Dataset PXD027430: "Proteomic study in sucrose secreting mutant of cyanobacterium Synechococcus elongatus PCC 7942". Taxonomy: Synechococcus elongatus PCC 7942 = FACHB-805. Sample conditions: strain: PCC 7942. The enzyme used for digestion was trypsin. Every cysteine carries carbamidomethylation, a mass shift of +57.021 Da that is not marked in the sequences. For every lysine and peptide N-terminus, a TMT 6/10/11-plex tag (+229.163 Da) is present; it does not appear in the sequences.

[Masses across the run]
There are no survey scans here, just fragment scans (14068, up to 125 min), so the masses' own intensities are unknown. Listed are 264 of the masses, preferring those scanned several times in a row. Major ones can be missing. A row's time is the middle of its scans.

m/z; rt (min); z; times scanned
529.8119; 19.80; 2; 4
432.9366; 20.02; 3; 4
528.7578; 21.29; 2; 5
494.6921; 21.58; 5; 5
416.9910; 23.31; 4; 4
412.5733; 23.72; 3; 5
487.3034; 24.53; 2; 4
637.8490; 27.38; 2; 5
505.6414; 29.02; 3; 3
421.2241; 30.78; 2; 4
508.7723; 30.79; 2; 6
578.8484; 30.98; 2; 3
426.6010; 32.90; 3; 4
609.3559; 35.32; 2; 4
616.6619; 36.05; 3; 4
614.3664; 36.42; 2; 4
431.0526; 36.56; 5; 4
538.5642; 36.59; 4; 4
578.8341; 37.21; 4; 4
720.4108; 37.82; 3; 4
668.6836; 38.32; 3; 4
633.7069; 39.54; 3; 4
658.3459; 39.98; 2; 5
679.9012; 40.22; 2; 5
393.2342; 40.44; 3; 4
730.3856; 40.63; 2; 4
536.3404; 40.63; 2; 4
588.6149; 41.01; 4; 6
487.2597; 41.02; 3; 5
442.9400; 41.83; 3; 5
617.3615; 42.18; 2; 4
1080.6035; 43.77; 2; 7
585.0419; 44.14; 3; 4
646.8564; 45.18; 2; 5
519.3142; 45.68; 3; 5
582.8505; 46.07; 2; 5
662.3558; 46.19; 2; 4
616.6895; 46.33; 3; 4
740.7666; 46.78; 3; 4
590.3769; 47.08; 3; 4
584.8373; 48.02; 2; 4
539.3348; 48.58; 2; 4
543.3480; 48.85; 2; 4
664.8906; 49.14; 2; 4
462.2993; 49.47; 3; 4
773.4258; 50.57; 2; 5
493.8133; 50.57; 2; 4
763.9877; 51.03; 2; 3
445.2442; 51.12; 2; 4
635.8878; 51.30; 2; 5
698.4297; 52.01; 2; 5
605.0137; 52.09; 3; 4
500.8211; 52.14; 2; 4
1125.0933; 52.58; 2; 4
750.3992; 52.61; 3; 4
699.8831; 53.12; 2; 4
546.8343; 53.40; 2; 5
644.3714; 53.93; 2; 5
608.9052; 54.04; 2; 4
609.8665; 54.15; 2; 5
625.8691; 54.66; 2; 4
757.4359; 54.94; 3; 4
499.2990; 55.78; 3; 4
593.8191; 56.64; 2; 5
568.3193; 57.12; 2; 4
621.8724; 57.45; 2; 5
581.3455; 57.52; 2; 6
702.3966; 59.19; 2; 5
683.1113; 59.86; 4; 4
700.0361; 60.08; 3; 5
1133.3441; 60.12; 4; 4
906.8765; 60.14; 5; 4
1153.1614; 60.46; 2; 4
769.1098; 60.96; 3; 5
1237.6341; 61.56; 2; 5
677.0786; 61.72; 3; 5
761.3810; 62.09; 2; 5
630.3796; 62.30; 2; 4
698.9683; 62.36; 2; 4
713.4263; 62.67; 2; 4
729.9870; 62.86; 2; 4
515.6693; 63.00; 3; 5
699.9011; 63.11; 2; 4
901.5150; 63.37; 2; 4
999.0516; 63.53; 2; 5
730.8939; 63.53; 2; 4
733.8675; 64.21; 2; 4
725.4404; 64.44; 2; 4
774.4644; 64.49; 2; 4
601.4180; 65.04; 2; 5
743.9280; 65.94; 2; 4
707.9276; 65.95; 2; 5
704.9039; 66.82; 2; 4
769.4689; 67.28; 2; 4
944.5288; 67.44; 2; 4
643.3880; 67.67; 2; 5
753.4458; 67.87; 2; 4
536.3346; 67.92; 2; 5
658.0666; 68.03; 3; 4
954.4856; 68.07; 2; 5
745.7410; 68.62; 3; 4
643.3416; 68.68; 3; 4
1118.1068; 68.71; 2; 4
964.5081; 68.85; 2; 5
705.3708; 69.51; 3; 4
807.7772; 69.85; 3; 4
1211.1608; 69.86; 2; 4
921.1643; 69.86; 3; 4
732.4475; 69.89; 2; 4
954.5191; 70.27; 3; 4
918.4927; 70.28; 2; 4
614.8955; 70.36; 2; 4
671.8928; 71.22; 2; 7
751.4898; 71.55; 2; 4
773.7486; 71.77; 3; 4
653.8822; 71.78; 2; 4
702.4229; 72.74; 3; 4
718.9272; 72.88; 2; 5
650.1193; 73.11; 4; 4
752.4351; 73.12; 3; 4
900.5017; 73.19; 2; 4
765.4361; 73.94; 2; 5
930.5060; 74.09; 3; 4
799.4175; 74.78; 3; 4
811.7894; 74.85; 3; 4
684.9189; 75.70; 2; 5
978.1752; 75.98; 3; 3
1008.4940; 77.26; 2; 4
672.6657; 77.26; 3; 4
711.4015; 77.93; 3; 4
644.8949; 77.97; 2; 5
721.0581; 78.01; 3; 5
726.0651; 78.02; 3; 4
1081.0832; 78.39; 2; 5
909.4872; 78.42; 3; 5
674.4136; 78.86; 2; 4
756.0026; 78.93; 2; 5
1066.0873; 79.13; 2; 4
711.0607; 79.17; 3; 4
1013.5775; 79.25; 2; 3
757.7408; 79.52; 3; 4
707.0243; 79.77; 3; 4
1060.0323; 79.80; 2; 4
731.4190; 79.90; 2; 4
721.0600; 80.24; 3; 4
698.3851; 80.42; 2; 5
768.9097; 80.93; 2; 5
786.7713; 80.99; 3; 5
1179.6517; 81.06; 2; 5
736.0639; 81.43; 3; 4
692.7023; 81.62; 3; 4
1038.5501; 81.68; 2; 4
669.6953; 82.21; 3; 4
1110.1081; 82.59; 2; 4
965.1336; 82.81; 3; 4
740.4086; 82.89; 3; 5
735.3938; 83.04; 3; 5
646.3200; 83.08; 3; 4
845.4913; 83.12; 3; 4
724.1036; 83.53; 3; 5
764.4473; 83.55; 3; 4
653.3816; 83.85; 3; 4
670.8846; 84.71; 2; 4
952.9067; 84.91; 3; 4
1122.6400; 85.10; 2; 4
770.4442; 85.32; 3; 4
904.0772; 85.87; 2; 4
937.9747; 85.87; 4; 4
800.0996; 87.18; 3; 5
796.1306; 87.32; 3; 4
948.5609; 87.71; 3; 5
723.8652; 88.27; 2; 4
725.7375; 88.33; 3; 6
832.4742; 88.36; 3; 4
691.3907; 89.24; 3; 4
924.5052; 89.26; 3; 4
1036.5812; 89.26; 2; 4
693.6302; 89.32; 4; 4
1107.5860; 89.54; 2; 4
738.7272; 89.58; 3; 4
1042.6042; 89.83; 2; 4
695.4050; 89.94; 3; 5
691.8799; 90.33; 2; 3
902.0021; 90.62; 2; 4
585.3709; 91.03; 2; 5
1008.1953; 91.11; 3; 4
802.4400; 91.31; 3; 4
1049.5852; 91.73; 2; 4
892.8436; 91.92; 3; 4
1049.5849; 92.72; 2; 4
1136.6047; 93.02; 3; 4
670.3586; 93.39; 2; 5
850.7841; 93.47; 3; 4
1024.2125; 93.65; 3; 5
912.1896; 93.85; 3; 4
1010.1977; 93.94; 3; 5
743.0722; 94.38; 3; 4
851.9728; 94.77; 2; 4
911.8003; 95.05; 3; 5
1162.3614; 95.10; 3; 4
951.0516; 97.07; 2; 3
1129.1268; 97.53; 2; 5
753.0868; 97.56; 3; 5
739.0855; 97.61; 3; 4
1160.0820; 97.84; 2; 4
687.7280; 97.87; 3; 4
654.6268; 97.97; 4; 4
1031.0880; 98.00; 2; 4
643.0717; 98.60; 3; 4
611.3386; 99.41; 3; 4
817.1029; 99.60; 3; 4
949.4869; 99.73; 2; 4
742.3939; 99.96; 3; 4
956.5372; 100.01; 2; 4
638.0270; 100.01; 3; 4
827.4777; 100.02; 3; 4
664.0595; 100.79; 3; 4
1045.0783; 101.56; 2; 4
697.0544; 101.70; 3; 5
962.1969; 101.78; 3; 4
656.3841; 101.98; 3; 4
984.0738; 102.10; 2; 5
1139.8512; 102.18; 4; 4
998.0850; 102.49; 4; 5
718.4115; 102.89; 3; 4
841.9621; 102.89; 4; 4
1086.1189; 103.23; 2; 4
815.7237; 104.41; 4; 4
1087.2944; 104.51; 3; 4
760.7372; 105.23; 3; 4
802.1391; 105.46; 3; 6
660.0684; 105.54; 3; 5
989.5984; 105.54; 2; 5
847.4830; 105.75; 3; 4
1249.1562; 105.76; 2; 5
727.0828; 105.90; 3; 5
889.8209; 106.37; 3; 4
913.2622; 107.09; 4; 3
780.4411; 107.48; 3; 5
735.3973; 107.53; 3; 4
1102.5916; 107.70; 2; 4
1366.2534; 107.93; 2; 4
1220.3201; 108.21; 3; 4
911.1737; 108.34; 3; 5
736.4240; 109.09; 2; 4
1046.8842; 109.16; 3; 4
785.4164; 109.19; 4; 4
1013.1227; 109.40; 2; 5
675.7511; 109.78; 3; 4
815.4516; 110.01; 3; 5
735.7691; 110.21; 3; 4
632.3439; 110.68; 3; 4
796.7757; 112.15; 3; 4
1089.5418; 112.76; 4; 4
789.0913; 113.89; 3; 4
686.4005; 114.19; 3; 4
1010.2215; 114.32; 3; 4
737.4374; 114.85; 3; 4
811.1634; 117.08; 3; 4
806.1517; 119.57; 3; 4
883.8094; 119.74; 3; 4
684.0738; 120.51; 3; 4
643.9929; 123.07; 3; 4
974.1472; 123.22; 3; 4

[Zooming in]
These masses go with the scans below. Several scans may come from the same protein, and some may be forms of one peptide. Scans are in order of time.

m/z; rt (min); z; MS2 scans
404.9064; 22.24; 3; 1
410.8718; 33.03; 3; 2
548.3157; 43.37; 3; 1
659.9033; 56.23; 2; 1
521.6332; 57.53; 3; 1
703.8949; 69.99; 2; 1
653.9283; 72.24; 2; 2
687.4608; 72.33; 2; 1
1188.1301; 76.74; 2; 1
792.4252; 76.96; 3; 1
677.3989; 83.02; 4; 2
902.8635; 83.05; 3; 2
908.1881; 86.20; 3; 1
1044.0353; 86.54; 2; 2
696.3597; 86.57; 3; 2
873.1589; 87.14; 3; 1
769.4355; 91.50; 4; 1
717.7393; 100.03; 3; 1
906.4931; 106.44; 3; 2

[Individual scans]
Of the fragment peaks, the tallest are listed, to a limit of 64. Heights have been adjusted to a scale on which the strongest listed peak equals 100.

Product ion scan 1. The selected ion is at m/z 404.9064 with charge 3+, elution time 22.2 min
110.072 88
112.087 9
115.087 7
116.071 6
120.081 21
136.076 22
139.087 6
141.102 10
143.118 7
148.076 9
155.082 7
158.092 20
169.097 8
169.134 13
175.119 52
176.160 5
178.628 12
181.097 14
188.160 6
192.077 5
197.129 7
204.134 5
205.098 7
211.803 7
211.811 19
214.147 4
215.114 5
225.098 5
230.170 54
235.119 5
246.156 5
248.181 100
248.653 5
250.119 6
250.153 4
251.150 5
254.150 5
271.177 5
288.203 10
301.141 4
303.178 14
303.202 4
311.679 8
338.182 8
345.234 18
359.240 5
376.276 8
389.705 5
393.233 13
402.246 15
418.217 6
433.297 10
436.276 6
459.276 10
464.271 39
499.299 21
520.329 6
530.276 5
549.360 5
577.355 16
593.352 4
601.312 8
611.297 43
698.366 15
Rank 1: YAIHPVAGR (very strong)
From: NAD(P) transhydrogenase subunit beta (Synpcc7942_1610, Q31MS9)
Identified fragments:
m/z 175.12: y1
m/z 303.18: y3
m/z 402.25: y4
m/z 499.30: y5
m/z 250.15: y5++
m/z 393.23: b1
m/z 464.27: b2
m/z 577.36: b3
m/z 158.09: y1-NH3
m/z 215.11: y2-NH3
m/z 436.28: a2
m/z 549.36: a3
m/z 110.07: H immonium
m/z 112.09: R-NH3 immonium
m/z 136.08: Y immonium
m/z 230.17: whole tag

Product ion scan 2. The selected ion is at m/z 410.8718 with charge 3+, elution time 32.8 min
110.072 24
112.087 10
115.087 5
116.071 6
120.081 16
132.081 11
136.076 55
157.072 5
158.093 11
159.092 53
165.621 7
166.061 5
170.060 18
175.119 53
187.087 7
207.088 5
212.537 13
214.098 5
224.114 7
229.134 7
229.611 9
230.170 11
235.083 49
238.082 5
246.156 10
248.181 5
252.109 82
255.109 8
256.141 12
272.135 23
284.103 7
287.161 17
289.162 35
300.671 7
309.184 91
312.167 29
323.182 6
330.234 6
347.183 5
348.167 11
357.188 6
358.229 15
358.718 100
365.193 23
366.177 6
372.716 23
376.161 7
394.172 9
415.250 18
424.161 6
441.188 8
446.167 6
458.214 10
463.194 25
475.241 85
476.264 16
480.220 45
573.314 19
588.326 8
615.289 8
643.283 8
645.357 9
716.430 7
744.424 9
Rank 1: unknown

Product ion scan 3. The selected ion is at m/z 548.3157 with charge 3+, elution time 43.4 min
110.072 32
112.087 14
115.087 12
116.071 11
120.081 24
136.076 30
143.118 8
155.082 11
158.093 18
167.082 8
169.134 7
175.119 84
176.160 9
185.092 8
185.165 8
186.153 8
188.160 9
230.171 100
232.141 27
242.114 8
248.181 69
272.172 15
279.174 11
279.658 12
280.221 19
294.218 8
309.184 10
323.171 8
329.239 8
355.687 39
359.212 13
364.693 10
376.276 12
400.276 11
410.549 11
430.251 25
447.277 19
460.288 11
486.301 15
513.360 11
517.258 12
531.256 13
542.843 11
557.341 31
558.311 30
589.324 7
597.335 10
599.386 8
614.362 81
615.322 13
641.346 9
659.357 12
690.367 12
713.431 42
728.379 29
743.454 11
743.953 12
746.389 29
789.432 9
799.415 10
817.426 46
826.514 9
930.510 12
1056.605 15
Rank 1: EAQTSALVGPSVVR (very strong)
From: Integral membrane protein, interacts with FtsH (Synpcc7942_1820, Q31M69)
Identified fragments:
m/z 175.12: y1
m/z 460.29: y4
m/z 557.34: y5
m/z 279.17: y5++
m/z 614.36: y6
m/z 713.43: y7
m/z 826.51: y8
m/z 359.21: b1
m/z 430.25: b2
m/z 558.31: b3
m/z 659.36: b4
m/z 746.39: b5
m/z 817.43: b6
m/z 930.51: b7
m/z 158.09: y1-NH3
m/z 597.34: y6-NH3
m/z 641.35: b4-H2O
m/z 728.38: b5-H2O
m/z 799.42: b6-H2O
m/z 789.43: a6
m/z 155.08: internal GP
m/z 167.08: internal PS-H2O
m/z 185.09: internal PS
m/z 242.11: internal GPS
m/z 112.09: R-NH3 immonium
m/z 230.17: whole tag

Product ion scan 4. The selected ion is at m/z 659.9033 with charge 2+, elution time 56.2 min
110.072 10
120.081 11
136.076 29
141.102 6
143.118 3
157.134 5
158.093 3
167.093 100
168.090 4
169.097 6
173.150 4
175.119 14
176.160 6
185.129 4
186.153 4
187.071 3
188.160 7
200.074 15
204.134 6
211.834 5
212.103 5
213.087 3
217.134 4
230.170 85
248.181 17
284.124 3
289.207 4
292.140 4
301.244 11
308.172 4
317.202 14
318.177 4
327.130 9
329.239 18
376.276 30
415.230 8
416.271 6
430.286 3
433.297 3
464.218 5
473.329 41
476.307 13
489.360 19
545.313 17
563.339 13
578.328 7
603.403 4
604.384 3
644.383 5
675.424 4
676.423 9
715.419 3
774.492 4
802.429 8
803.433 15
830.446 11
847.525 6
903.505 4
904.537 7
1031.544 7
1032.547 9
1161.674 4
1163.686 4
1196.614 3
Rank 1: SIDVADLK (very strong)
From: DUF1400 domain-containing protein (Synpcc7942_2609, Q31JY0)
Identified fragments:
m/z 376.28: y1
m/z 489.36: y2
m/z 604.38: y3
m/z 675.42: y4
m/z 774.49: y5
m/z 317.20: b1
m/z 430.29: b2
m/z 545.31: b3
m/z 644.38: b4
m/z 715.42: b5
m/z 830.45: b6
m/z 289.21: a1
m/z 230.17: whole tag

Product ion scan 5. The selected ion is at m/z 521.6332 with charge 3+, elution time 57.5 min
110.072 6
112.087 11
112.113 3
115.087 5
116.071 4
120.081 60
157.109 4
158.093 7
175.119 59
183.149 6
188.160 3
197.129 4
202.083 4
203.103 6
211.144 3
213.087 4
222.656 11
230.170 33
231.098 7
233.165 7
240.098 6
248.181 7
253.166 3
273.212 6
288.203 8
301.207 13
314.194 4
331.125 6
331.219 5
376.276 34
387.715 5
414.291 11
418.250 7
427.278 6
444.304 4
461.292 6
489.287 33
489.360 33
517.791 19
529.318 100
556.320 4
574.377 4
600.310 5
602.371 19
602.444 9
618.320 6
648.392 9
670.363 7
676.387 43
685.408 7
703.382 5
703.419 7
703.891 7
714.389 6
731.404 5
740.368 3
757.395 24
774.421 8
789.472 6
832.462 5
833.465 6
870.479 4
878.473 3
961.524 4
Rank 1: ALDFISNEIRR (very strong)
From: Prepilin-type N-terminal cleavage/methylation domain-containing protein (SEA0045, Q8GIS7)
Identified fragments:
m/z 175.12: y1
m/z 331.22: y2
m/z 444.30: y3
m/z 222.66: y3++
m/z 774.42: y6
m/z 387.72: y6++
m/z 517.79: y8++
m/z 301.21: b1
m/z 414.29: b2
m/z 529.32: b3
m/z 676.39: b4
m/z 789.47: b5
m/z 157.11: y1-H2O
m/z 158.09: y1-NH3
m/z 314.19: y2-NH3
m/z 427.28: y3-NH3
m/z 556.32: y4-NH3
m/z 670.36: y5-NH3
m/z 757.40: y6-NH3
m/z 870.48: y7-NH3
m/z 273.21: a1
m/z 648.39: a4
m/z 202.08: internal SN
m/z 331.13: internal SNE
m/z 112.09: R-NH3 immonium
m/z 120.08: F immonium
m/z 230.17: whole tag

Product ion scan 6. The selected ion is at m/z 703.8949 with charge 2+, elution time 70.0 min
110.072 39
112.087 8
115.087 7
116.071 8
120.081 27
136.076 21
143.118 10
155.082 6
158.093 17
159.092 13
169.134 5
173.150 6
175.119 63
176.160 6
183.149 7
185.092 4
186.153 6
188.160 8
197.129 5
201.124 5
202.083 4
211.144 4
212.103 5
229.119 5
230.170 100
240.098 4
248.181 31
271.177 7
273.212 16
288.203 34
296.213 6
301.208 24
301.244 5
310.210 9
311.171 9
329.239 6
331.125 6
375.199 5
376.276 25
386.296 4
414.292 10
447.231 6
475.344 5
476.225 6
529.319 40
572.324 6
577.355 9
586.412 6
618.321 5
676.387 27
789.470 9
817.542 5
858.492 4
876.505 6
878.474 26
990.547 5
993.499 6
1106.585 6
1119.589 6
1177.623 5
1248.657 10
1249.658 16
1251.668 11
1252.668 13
Against scan 5, this peptide measures about 156.10 Da lighter. The peaks in common include that scan's b1, b2, b3, b4, b5 and y1. Moved by the same mass: that scan's y3 to 288.20 (y2 here), y6 to 618.32 (y5 here).
Rank 1: ALDFISNEIR (very strong)
From: Prepilin-type N-terminal cleavage/methylation domain-containing protein (SEA0045, Q8GIS7)
Identified fragments:
m/z 175.12: y1
m/z 288.20: y2
m/z 618.32: y5
m/z 878.47: y7
m/z 993.50: y8
m/z 1106.59: y9
m/z 301.21: b1
m/z 414.29: b2
m/z 529.32: b3
m/z 676.39: b4
m/z 789.47: b5
m/z 876.51: b6
m/z 990.55: b7
m/z 1119.59: b8
m/z 158.09: y1-NH3
m/z 271.18: y2-NH3
m/z 858.49: b6-H2O
m/z 273.21: a1
m/z 386.30: a2
m/z 201.12: internal IS
m/z 202.08: internal SN
m/z 229.12: internal LD
m/z 331.13: internal SNE
m/z 112.09: R-NH3 immonium
m/z 120.08: F immonium
m/z 230.17: whole tag

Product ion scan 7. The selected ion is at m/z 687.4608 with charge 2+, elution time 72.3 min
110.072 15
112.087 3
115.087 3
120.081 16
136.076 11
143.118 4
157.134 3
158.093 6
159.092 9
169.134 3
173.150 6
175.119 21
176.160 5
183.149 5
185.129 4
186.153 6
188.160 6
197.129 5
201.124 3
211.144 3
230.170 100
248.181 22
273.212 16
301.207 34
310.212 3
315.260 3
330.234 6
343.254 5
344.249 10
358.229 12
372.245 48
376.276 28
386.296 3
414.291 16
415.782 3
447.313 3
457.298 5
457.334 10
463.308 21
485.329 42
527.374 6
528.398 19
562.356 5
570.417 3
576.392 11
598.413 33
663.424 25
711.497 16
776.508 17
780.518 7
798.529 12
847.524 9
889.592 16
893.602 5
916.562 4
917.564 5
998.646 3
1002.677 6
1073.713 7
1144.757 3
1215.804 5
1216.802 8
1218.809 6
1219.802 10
Rank 1: AAILLSLSK (very strong)
From: DUF1400 domain-containing protein (Synpcc7942_2609, Q31JY0)
Identified fragments:
m/z 376.28: y1
m/z 463.31: y2
m/z 576.39: y3
m/z 663.42: y4
m/z 776.51: y5
m/z 889.59: y6
m/z 1002.68: y7
m/z 1073.71: y8
m/z 301.21: b1
m/z 372.25: b2
m/z 485.33: b3
m/z 598.41: b4
m/z 711.50: b5
m/z 798.53: b6
m/z 998.65: b8
m/z 780.52: b6-H2O
m/z 893.60: b7-H2O
m/z 273.21: a1
m/z 344.25: a2
m/z 457.33: a3
m/z 570.42: a4
m/z 157.13: internal AI-CO
m/z 185.13: internal AI
m/z 201.12: internal LS
m/z 230.17: whole tag

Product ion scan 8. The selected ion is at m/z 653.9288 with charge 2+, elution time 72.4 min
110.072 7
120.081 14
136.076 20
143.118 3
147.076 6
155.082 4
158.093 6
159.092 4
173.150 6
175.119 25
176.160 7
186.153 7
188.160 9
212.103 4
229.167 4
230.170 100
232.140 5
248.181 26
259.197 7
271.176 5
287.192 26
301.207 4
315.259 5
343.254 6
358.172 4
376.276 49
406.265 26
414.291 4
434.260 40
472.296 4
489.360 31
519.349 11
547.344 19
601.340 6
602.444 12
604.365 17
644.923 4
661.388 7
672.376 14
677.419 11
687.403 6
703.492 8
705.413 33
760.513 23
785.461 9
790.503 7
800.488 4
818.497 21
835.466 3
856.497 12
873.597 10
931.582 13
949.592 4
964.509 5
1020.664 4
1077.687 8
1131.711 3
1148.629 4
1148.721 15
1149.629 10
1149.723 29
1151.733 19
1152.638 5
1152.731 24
Rank 1: GFLGTILK (very strong)
From: DUF1400 domain-containing protein (Synpcc7942_2609, Q31JY0)
Identified fragments:
m/z 376.28: y1
m/z 489.36: y2
m/z 602.44: y3
m/z 703.49: y4
m/z 760.51: y5
m/z 873.60: y6
m/z 1020.66: y7
m/z 287.19: b1
m/z 434.26: b2
m/z 547.34: b3
m/z 604.37: b4
m/z 705.41: b5
m/z 818.50: b6
m/z 931.58: b7
m/z 687.40: b5-H2O
m/z 800.49: b6-H2O
m/z 259.20: a1
m/z 406.27: a2
m/z 519.35: a3
m/z 677.42: a5
m/z 790.50: a6
m/z 644.92: precursor-H2O++
m/z 120.08: F immonium
m/z 230.17: whole tag
Probably mixed in: IEEAIAYLR, 2+, precursor 653.88. Ions: y1 175.12, b2 472.30, b3 601.34, b4 672.38, b5 785.46, y7 835.47, b6 856.50, y8 964.51

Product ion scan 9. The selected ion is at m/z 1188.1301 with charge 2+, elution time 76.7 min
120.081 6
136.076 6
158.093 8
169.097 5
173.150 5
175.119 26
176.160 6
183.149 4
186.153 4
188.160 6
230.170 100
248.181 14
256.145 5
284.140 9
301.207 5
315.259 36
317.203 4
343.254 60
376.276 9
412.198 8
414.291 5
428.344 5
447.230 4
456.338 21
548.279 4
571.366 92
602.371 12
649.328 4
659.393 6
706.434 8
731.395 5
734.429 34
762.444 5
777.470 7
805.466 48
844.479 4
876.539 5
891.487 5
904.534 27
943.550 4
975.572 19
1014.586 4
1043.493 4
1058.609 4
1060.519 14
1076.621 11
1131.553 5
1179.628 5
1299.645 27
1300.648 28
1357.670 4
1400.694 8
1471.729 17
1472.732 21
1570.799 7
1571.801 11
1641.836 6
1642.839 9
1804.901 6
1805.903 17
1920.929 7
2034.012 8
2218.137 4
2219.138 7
Rank 1: IIDYAVATPAAPWQTTSNAR (very strong)
From: Prepilin-type N-terminal cleavage/methylation domain-containing protein (SEA0045, Q8GIS7)
Identified fragments:
m/z 175.12: y1
m/z 447.23: y4
m/z 548.28: y5
m/z 649.33: y6
m/z 1060.52: y9
m/z 1131.55: y10
m/z 1299.65: y12
m/z 1400.69: y13
m/z 1471.73: y14
m/z 1570.80: y15
m/z 1641.84: y16
m/z 1804.90: y17
m/z 343.25: b1
m/z 456.34: b2
m/z 571.37: b3
m/z 734.43: b4
m/z 805.47: b5
m/z 904.53: b6
m/z 975.57: b7
m/z 1076.62: b8
m/z 158.09: y1-NH3
m/z 1043.49: y9-NH3
m/z 1058.61: b8-H2O
m/z 315.26: a1
m/z 428.34: a2
m/z 706.43: a4
m/z 777.47: a5
m/z 876.54: a6
m/z 1179.63: precursor-NH3++
m/z 169.10: internal PA
m/z 256.15: internal PW-CO
m/z 284.14: internal PW
m/z 412.20: internal PWQ
m/z 136.08: Y immonium
m/z 230.17: whole tag
m/z 1300.65: y12 M+1
m/z 1472.73: y14 M+1
m/z 1571.80: y15 M+1
m/z 1642.84: y16 M+1

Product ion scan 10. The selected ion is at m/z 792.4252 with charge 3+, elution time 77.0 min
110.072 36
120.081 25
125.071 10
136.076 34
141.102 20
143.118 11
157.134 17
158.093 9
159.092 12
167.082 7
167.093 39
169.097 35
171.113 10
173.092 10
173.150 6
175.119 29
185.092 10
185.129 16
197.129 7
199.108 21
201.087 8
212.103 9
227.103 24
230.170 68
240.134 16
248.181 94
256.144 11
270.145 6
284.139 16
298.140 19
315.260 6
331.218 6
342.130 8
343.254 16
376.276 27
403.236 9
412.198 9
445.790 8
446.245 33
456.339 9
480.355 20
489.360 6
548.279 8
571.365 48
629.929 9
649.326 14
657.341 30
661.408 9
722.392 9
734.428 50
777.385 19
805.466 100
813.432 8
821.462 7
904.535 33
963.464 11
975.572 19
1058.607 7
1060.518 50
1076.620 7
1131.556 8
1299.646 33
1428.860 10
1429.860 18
Same neutral mass as scan 9, in a different charge state and at about the same time. Recurring here: that scan's b7, b8, y1, y5, y6, y9, y10 and y12.
Rank 1: IIDYAVATPAAPWQTTSNAR (very strong)
From: Prepilin-type N-terminal cleavage/methylation domain-containing protein (SEA0045, Q8GIS7)
Identified fragments:
m/z 175.12: y1
m/z 548.28: y5
m/z 649.33: y6
m/z 777.39: y7
m/z 963.46: y8
m/z 1060.52: y9
m/z 1131.56: y10
m/z 1299.65: y12
m/z 343.25: b1
m/z 456.34: b2
m/z 571.37: b3
m/z 734.43: b4
m/z 805.47: b5
m/z 904.54: b6
m/z 975.57: b7
m/z 1076.62: b8
m/z 158.09: y1-NH3
m/z 1058.61: b8-H2O
m/z 315.26: a1
m/z 141.10: internal PA-CO
m/z 143.12: internal AV-CO
m/z 169.10: internal PA
m/z 171.11: internal AV
m/z 173.09: internal AT
m/z 199.11: internal TP
m/z 240.13: internal PAA
m/z 256.14: internal PW-CO
m/z 270.15: internal ATP
m/z 284.14: internal PW
m/z 412.20: internal PWQ
m/z 136.08: Y immonium
m/z 159.09: W immonium
m/z 230.17: whole tag

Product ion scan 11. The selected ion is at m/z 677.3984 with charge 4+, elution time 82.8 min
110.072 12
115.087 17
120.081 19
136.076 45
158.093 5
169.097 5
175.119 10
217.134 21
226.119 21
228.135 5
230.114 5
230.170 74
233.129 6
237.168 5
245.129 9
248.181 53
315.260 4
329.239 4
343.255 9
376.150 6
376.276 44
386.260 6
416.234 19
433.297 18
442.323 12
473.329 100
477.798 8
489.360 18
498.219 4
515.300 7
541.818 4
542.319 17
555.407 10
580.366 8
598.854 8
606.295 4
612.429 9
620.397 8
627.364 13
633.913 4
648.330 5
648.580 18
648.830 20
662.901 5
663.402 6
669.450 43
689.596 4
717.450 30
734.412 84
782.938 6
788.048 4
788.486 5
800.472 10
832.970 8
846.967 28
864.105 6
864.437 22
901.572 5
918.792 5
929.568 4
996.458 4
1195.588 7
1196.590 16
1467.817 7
Rank 1: VGFRPALPEGVDPQLLAPFPK (very strong)
From: Sulfate-binding protein (sbpA, P27366)
Identified fragments:
m/z 376.28: y1
m/z 473.33: y2
m/z 237.17: y2++
m/z 620.40: y3
m/z 717.45: y4
m/z 788.49: y5
m/z 901.57: y6
m/z 329.24: b1
m/z 386.26: b2
m/z 598.85: b9++
m/z 627.36: b10++
m/z 1467.82: b12
m/z 734.41: b12++
m/z 782.94: b13++
m/z 846.97: b14++
m/z 498.22: internal PEGVD
m/z 120.08: F immonium
m/z 230.17: whole tag

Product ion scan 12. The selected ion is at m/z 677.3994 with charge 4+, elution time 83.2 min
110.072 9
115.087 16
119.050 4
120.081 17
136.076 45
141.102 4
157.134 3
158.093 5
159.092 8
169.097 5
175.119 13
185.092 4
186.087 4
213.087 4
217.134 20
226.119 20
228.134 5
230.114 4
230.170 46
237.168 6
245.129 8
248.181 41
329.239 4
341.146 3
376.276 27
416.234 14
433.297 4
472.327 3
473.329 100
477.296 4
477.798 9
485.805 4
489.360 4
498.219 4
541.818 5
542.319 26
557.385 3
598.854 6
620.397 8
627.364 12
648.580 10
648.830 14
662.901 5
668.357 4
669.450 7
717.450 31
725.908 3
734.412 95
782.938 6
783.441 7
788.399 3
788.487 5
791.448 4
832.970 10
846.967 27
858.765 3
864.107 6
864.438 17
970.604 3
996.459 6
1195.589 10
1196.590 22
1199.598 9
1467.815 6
The same precursor as scan 11 and at about the same time. The peaks in common include that scan's b13++, b14++, y1, y2, y2++, y3, y4 and y5.
Rank 1: VGFRPALPEGVDPQLLAPFPK (very strong)
From: Sulfate-binding protein (sbpA, P27366)
Identified fragments:
m/z 376.28: y1
m/z 473.33: y2
m/z 237.17: y2++
m/z 620.40: y3
m/z 717.45: y4
m/z 788.49: y5
m/z 329.24: b1
m/z 970.60: b7
m/z 485.81: b7++
m/z 598.85: b9++
m/z 627.36: b10++
m/z 1467.82: b12
m/z 734.41: b12++
m/z 782.94: b13++
m/z 846.97: b14++
m/z 477.30: b7-NH3++
m/z 141.10: internal PA-CO
m/z 169.10: internal PA
m/z 185.09: internal DP-CO
m/z 213.09: internal DP
m/z 217.13: internal PF-CO
m/z 226.12: internal PQ
m/z 245.13: internal PF
m/z 341.15: internal DPQ
m/z 498.22: internal PEGVD
m/z 120.08: F immonium
m/z 230.17: whole tag
m/z 783.44: b13++ M+1

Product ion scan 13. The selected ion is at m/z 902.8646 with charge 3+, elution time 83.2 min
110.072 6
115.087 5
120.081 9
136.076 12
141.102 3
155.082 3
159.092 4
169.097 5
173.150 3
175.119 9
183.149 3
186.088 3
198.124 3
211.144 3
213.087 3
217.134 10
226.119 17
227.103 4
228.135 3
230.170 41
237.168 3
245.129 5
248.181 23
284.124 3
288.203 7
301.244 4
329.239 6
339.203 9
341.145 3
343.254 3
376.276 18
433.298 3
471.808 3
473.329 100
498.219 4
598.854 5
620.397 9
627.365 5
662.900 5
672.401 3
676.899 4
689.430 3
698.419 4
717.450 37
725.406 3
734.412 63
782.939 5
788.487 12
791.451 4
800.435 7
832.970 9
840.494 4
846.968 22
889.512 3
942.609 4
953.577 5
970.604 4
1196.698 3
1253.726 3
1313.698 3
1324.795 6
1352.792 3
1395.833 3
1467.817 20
Same neutral mass as scan 12, in a different charge state and at about the same time. The peaks in common include that scan's b13++, b14++, y1, y2, y2++, y3, y4 and y5.
Rank 1: VGFRPALPEGVDPQLLAPFPK (very strong)
From: Sulfate-binding protein (sbpA, P27366)
Identified fragments:
m/z 376.28: y1
m/z 473.33: y2
m/z 237.17: y2++
m/z 620.40: y3
m/z 717.45: y4
m/z 788.49: y5
m/z 329.24: b1
m/z 689.43: b4
m/z 970.60: b7
m/z 1196.70: b9
m/z 598.85: b9++
m/z 1253.73: b10
m/z 627.37: b10++
m/z 1352.79: b11
m/z 676.90: b11++
m/z 1467.82: b12
m/z 734.41: b12++
m/z 782.94: b13++
m/z 846.97: b14++
m/z 672.40: b4-NH3
m/z 840.49: b6-NH3
m/z 953.58: b7-NH3
m/z 725.41: b12-H2O++
m/z 301.24: a1
m/z 942.61: a7
m/z 1324.80: a11
m/z 141.10: internal PA-CO
m/z 169.10: internal PA
m/z 183.15: internal LP-CO
m/z 198.12: internal PQ-CO
m/z 211.14: internal LP
m/z 213.09: internal DP
m/z 217.13: internal PF-CO
m/z 226.12: internal PQ
m/z 227.10: internal PE
m/z 245.13: internal PF
m/z 284.12: internal PEG
m/z 339.20: internal PQL
m/z 341.15: internal DPQ
m/z 498.22: internal PEGVD
m/z 120.08: F immonium
m/z 230.17: whole tag

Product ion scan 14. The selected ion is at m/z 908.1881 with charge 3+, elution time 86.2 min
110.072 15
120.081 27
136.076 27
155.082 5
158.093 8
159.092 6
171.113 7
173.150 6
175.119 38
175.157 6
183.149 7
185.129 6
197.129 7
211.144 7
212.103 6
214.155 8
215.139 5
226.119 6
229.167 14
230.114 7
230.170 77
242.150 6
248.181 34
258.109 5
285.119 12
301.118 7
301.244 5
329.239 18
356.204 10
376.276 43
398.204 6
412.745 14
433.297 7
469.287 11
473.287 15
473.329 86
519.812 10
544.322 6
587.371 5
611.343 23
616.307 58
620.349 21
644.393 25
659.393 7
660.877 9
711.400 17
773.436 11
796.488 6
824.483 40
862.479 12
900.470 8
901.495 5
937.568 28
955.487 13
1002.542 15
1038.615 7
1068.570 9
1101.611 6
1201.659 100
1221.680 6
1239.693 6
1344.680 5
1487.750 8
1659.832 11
Rank 1: VPNNGIITNSVVALVTQEGNPK (very strong)
From: Sulfate-binding protein (sbpA, P27366)
Identified fragments:
m/z 376.28: y1
m/z 473.33: y2
m/z 587.37: y3
m/z 644.39: y4
m/z 773.44: y5
m/z 901.50: y6
m/z 1002.54: y7
m/z 1101.61: y8
m/z 329.24: b1
m/z 711.40: b5
m/z 824.48: b6
m/z 937.57: b7
m/z 1038.62: b8
m/z 1239.69: b10
m/z 1221.68: b10-H2O
m/z 301.24: a1
m/z 796.49: a6
m/z 230.17: whole tag

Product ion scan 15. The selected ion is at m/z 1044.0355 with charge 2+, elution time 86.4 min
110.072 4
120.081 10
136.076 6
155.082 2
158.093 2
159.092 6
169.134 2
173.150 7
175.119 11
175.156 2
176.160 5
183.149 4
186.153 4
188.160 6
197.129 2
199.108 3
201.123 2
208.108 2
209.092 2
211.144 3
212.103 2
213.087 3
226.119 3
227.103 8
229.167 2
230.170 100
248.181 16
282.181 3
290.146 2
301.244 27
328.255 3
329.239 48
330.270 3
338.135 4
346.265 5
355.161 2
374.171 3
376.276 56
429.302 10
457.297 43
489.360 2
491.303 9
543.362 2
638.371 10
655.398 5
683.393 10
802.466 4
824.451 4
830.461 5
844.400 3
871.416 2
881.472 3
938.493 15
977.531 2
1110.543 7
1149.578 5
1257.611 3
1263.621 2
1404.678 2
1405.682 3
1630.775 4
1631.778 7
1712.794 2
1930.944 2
Rank 1: VQPEFFGDGGWFDK (very strong)
From: Sulfate-binding protein (sbpA, P27366)
Identified fragments:
m/z 376.28: y1
m/z 491.30: y2
m/z 638.37: y3
m/z 824.45: y4
m/z 881.47: y5
m/z 938.49: y6
m/z 1110.54: y8
m/z 1257.61: y9
m/z 1404.68: y10
m/z 1630.78: y12
m/z 329.24: b1
m/z 457.30: b2
m/z 683.39: b4
m/z 830.46: b5
m/z 977.53: b6
m/z 1149.58: b8
m/z 1263.62: b10
m/z 301.24: a1
m/z 429.30: a2
m/z 655.40: a4
m/z 802.47: a5
m/z 199.11: internal PE-CO
m/z 209.09: internal PE-H2O
m/z 226.12: internal QP
m/z 227.10: internal PE
m/z 355.16: internal QPE
m/z 374.17: internal PEF
m/z 120.08: F immonium
m/z 159.09: W immonium
m/z 230.17: whole tag
m/z 1405.68: y10 M+1
m/z 1631.78: y12 M+1

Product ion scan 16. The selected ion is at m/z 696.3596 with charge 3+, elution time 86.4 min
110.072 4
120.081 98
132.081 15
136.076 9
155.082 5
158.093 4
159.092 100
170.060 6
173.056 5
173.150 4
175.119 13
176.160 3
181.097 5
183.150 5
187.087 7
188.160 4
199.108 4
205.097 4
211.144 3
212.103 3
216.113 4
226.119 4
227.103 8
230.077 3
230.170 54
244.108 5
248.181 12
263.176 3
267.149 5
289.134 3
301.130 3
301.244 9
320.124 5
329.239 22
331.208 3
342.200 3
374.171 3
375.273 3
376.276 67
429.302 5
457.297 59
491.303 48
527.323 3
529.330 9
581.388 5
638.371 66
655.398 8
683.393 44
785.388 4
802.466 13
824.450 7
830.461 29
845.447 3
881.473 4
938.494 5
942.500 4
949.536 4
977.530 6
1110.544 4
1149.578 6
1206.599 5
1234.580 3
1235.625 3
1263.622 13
Same neutral mass as scan 15, in a different charge state and at about the same time. Recurring here: that scan's b10, y1, y2, y3, y4, y5, y6 and y8.
Rank 1: VQPEFFGDGGWFDK (very strong)
From: Sulfate-binding protein (sbpA, P27366)
Identified fragments:
m/z 376.28: y1
m/z 491.30: y2
m/z 638.37: y3
m/z 824.45: y4
m/z 881.47: y5
m/z 938.49: y6
m/z 1110.54: y8
m/z 329.24: b1
m/z 457.30: b2
m/z 683.39: b4
m/z 830.46: b5
m/z 977.53: b6
m/z 1149.58: b8
m/z 1206.60: b9
m/z 1263.62: b10
m/z 301.24: a1
m/z 429.30: a2
m/z 655.40: a4
m/z 802.47: a5
m/z 949.54: a6
m/z 1235.63: a10
m/z 173.06: internal GD
m/z 199.11: internal PE-CO
m/z 205.10: internal FG
m/z 216.11: internal GW-CO
m/z 226.12: internal QP
m/z 227.10: internal PE
m/z 230.08: internal GDG
m/z 244.11: internal GW
m/z 301.13: internal GGW
m/z 320.12: internal FGD
m/z 374.17: internal PEF
m/z 120.08: F immonium
m/z 159.09: W immonium
m/z 230.17: whole tag

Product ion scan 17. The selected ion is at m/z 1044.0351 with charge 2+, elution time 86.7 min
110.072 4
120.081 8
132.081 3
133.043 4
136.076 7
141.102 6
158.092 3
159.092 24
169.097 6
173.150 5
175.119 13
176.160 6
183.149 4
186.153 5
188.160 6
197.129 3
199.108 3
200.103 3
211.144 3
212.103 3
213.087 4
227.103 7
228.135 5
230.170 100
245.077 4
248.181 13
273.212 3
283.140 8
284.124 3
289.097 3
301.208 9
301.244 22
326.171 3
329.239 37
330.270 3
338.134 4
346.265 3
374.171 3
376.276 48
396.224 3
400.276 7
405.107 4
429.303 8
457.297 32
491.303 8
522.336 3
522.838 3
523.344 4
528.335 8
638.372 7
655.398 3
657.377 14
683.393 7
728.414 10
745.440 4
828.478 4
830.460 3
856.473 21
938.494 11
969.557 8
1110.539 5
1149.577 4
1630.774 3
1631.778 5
The same precursor as scan 15 and at about the same time. The peaks in common include scan 15's b5, b8, y1, y2, y3, y6, y8 and y12.
Rank 1: VQPEFFGDGGWFDK (very strong)
From: Sulfate-binding protein (sbpA, P27366)
Identified fragments:
m/z 376.28: y1
m/z 491.30: y2
m/z 638.37: y3
m/z 938.49: y6
m/z 1110.54: y8
m/z 1630.77: y12
m/z 329.24: b1
m/z 457.30: b2
m/z 683.39: b4
m/z 830.46: b5
m/z 1149.58: b8
m/z 301.24: a1
m/z 429.30: a2
m/z 655.40: a4
m/z 374.17: internal PEF
m/z 120.08: F immonium
m/z 159.09: W immonium
m/z 230.17: whole tag
m/z 1631.78: y12 M+1

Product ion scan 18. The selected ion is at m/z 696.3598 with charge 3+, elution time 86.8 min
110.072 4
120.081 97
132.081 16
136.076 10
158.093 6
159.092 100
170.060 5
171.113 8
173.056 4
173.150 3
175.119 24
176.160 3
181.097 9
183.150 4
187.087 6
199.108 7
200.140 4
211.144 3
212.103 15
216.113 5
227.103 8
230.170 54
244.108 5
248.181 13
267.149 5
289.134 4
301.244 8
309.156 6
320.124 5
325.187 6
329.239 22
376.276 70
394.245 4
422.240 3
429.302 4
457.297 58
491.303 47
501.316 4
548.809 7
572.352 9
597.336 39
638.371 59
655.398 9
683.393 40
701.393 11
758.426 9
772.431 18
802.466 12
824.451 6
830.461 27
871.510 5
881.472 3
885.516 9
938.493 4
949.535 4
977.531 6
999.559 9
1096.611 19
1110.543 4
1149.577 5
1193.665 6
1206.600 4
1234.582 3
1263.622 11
The same precursor as scan 16 and at about the same time. Shared peaks include that scan's b10, y1, y2, y3, y4, y5, y6 and y8.
Rank 1: VQPEFFGDGGWFDK (very strong)
From: Sulfate-binding protein (sbpA, P27366)
Identified fragments:
m/z 376.28: y1
m/z 491.30: y2
m/z 638.37: y3
m/z 824.45: y4
m/z 881.47: y5
m/z 938.49: y6
m/z 1110.54: y8
m/z 329.24: b1
m/z 457.30: b2
m/z 683.39: b4
m/z 830.46: b5
m/z 977.53: b6
m/z 1149.58: b8
m/z 1206.60: b9
m/z 1263.62: b10
m/z 301.24: a1
m/z 429.30: a2
m/z 655.40: a4
m/z 802.47: a5
m/z 949.54: a6
m/z 173.06: internal GD
m/z 199.11: internal PE-CO
m/z 216.11: internal GW-CO
m/z 227.10: internal PE
m/z 244.11: internal GW
m/z 320.12: internal FGD
m/z 120.08: F immonium
m/z 159.09: W immonium
m/z 230.17: whole tag

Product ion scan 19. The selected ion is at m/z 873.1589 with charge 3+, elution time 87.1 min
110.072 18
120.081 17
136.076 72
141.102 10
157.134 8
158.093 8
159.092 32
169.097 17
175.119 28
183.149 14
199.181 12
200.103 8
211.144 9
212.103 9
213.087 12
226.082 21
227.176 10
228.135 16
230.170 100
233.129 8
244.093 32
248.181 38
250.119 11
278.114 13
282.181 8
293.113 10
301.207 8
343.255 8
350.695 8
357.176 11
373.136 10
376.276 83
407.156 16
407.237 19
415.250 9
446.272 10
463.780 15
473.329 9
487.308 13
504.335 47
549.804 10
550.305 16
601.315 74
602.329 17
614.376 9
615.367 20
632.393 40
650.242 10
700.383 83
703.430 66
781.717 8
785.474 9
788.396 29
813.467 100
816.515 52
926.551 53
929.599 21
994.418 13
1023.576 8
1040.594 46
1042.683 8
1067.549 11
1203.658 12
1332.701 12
Rank 1: GQADVLLNYENELILAQQK (very strong)
From: Sulfate-binding protein (sbpA, P27366)
Identified fragments:
m/z 376.28: y1
m/z 504.34: y2
m/z 632.39: y3
m/z 703.43: y4
m/z 816.52: y5
m/z 929.60: y6
m/z 1042.68: y7
m/z 415.25: b2
m/z 601.32: b4
m/z 700.38: b5
m/z 813.47: b6
m/z 926.55: b7
m/z 1040.59: b8
m/z 1203.66: b9
m/z 1332.70: b10
m/z 487.31: y2-NH3
m/z 615.37: y3-NH3
m/z 1023.58: b8-NH3
m/z 785.47: a6
m/z 199.18: internal LL-CO
m/z 200.10: internal QA
m/z 226.08: internal EN-H2O
m/z 227.18: internal LL
m/z 228.14: internal LN
m/z 244.09: internal EN
m/z 250.12: internal NY-CO
m/z 278.11: internal NY
m/z 293.11: internal YE
m/z 357.18: internal NEL
m/z 373.14: internal ENE
m/z 407.16: internal NYE
m/z 136.08: Y immonium
m/z 230.17: whole tag

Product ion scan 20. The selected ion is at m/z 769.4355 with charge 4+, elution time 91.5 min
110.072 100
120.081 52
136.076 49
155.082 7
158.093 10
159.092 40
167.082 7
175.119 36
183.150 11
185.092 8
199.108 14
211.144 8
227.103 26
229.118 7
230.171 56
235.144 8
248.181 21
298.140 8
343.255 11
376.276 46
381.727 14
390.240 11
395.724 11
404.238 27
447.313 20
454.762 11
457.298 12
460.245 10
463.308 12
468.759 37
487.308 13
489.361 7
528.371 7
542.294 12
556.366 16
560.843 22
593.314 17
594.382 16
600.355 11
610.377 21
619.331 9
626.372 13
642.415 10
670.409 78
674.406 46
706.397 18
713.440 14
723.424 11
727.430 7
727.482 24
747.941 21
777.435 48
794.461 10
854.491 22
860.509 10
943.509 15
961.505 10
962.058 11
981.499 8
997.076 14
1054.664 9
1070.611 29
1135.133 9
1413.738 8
Rank 1: KVSEAFVQFLFTPEAQAEFAK (very strong)
From: Sulfate-binding protein (sbpA, P27366)
Identified fragments:
m/z 376.28: y1
m/z 447.31: y2
m/z 594.38: y3
m/z 723.42: y4
m/z 794.46: y5
m/z 487.31: b5++
m/z 560.84: b6++
m/z 610.38: b7++
m/z 674.41: b8++
m/z 747.94: b9++
m/z 706.40: y4-NH3
m/z 777.44: y5-NH3
m/z 298.14: internal PEA
m/z 120.08: F immonium
m/z 230.17: whole tag

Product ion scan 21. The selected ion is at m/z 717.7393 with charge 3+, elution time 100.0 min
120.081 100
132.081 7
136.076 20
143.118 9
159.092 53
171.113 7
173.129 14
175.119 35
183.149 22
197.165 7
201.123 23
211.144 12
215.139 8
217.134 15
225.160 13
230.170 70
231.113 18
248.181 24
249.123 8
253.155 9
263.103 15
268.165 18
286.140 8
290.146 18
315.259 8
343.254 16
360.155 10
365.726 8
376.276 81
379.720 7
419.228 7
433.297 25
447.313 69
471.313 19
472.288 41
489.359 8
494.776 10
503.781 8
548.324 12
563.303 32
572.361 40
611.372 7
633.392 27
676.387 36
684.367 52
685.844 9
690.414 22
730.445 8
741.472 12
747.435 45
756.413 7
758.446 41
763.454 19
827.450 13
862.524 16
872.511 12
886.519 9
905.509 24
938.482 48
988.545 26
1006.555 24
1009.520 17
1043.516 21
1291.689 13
Rank 1: IQTWFTVADLGGWAK (very strong)
From: Sulfate-binding protein (sbpA, P27366)
Identified fragments:
m/z 376.28: y1
m/z 447.31: y2
m/z 633.39: y3
m/z 690.41: y4
m/z 747.44: y5
m/z 343.25: b1
m/z 471.31: b2
m/z 572.36: b3
m/z 758.45: b4
m/z 905.51: b5
m/z 1006.56: b6
m/z 1291.69: b9
m/z 988.55: b6-H2O
m/z 315.26: a1
m/z 730.45: a4
m/z 143.12: internal VA-CO
m/z 171.11: internal VA
m/z 173.13: internal TV-CO
m/z 201.12: internal TV
m/z 231.11: internal FT-H2O
m/z 249.12: internal FT
m/z 286.14: internal VAD
m/z 419.23: internal FTVA
m/z 120.08: F immonium
m/z 159.09: W immonium
m/z 230.17: whole tag
Probably mixed in: GFELFDAVPFDPDSPLR, 3+, precursor 717.70. Ions: y1 175.12, y4 472.29, b3 563.30, b4 676.39, y6 684.37, b6 938.48, b7 1009.52, y9 1043.52

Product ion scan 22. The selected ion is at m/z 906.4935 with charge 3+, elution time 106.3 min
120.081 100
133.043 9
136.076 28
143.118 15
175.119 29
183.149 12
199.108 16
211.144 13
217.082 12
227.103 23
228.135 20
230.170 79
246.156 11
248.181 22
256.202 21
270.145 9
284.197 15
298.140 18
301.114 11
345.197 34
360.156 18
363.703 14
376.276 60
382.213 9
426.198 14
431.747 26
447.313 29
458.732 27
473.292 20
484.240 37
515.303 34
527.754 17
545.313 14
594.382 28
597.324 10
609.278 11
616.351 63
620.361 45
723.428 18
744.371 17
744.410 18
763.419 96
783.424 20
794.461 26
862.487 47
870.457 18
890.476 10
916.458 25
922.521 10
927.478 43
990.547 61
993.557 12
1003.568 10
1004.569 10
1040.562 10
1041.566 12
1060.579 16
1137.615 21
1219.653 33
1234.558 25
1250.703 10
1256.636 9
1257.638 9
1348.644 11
Relative to scan 20, the neutral mass is about 357.25 Da lighter. The peaks in common include scan 20's y1, y2, y3, y4 and y5.
Rank 1: VSEAFVQFLFTPEAQAEFAK (very strong)
From: Sulfate-binding protein (sbpA, P27366)
Identified fragments:
m/z 376.28: y1
m/z 447.31: y2
m/z 594.38: y3
m/z 723.43: y4
m/z 794.46: y5
m/z 922.52: y6
m/z 993.56: y7
m/z 1219.65: y9
m/z 545.31: b3
m/z 616.35: b4
m/z 763.42: b5
m/z 862.49: b6
m/z 990.55: b7
m/z 1137.62: b8
m/z 1250.70: b9
m/z 199.11: internal TP
m/z 217.08: internal SE
m/z 227.10: internal PE
m/z 228.14: internal VQ
m/z 298.14: internal PEA
m/z 426.20: internal PEAQ
m/z 120.08: F immonium
m/z 230.17: whole tag

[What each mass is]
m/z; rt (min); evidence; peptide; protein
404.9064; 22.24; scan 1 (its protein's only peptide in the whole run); YAIHPVAGR; NAD(P) transhydrogenase subunit beta (Q31MS9) (rests on one peptide)
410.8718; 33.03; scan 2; no label; -
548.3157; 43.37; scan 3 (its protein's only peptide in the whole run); EAQTSALVGPSVVR; Integral membrane protein, interacts with FtsH (Q31M69) (rests on one peptide)
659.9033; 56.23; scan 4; SIDVADLK; DUF1400 domain-containing protein (Q31JY0)
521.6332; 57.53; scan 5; ALDFISNEIRR; Prepilin-type N-terminal cleavage/methylation domain-containing protein (Q8GIS7)
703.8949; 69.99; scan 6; ALDFISNEIR; Prepilin-type N-terminal cleavage/methylation domain-containing protein (Q8GIS7)
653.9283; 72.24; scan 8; GFLGTILK; DUF1400 domain-containing protein (Q31JY0)
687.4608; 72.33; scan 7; AAILLSLSK; DUF1400 domain-containing protein (Q31JY0)
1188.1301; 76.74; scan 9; IIDYAVATPAAPWQTTSNAR; Prepilin-type N-terminal cleavage/methylation domain-containing protein (Q8GIS7)
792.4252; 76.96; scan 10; IIDYAVATPAAPWQTTSNAR; Prepilin-type N-terminal cleavage/methylation domain-containing protein (Q8GIS7)
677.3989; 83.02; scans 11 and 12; VGFRPALPEGVDPQLLAPFPK; sbpA
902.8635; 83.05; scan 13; VGFRPALPEGVDPQLLAPFPK; sbpA
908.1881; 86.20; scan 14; VPNNGIITNSVVALVTQEGNPK; sbpA
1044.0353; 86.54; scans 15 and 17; VQPEFFGDGGWFDK; sbpA
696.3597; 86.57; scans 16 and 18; VQPEFFGDGGWFDK; sbpA
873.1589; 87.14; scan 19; GQADVLLNYENELILAQQK; sbpA
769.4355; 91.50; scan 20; KVSEAFVQFLFTPEAQAEFAK; sbpA
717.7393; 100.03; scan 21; IQTWFTVADLGGWAK; sbpA
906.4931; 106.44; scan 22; VSEAFVQFLFTPEAQAEFAK; sbpA

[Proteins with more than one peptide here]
- Scans 4, 7 and 8: 3 peptides of DUF1400 domain-containing protein (Synpcc7942_2609, Q31JY0). These scans cover residues 38-45, 55-62 and 121-129 of its 176 residues.
- Scans 5, 6, 9 and 10: 3 peptides of Prepilin-type N-terminal cleavage/methylation domain-containing protein (SEA0045, Q8GIS7). These scans cover residues 74-84 and 121-140 of its 410 residues.
- Scans 11, 12, 13, 14, 15, 16, 17, 18, 19, 20, 21 and 22: 7 peptides of Sulfate-binding protein (sbpA, P27366). These scans cover residues 125-146, 221-239 and 272-342 of its 350 residues.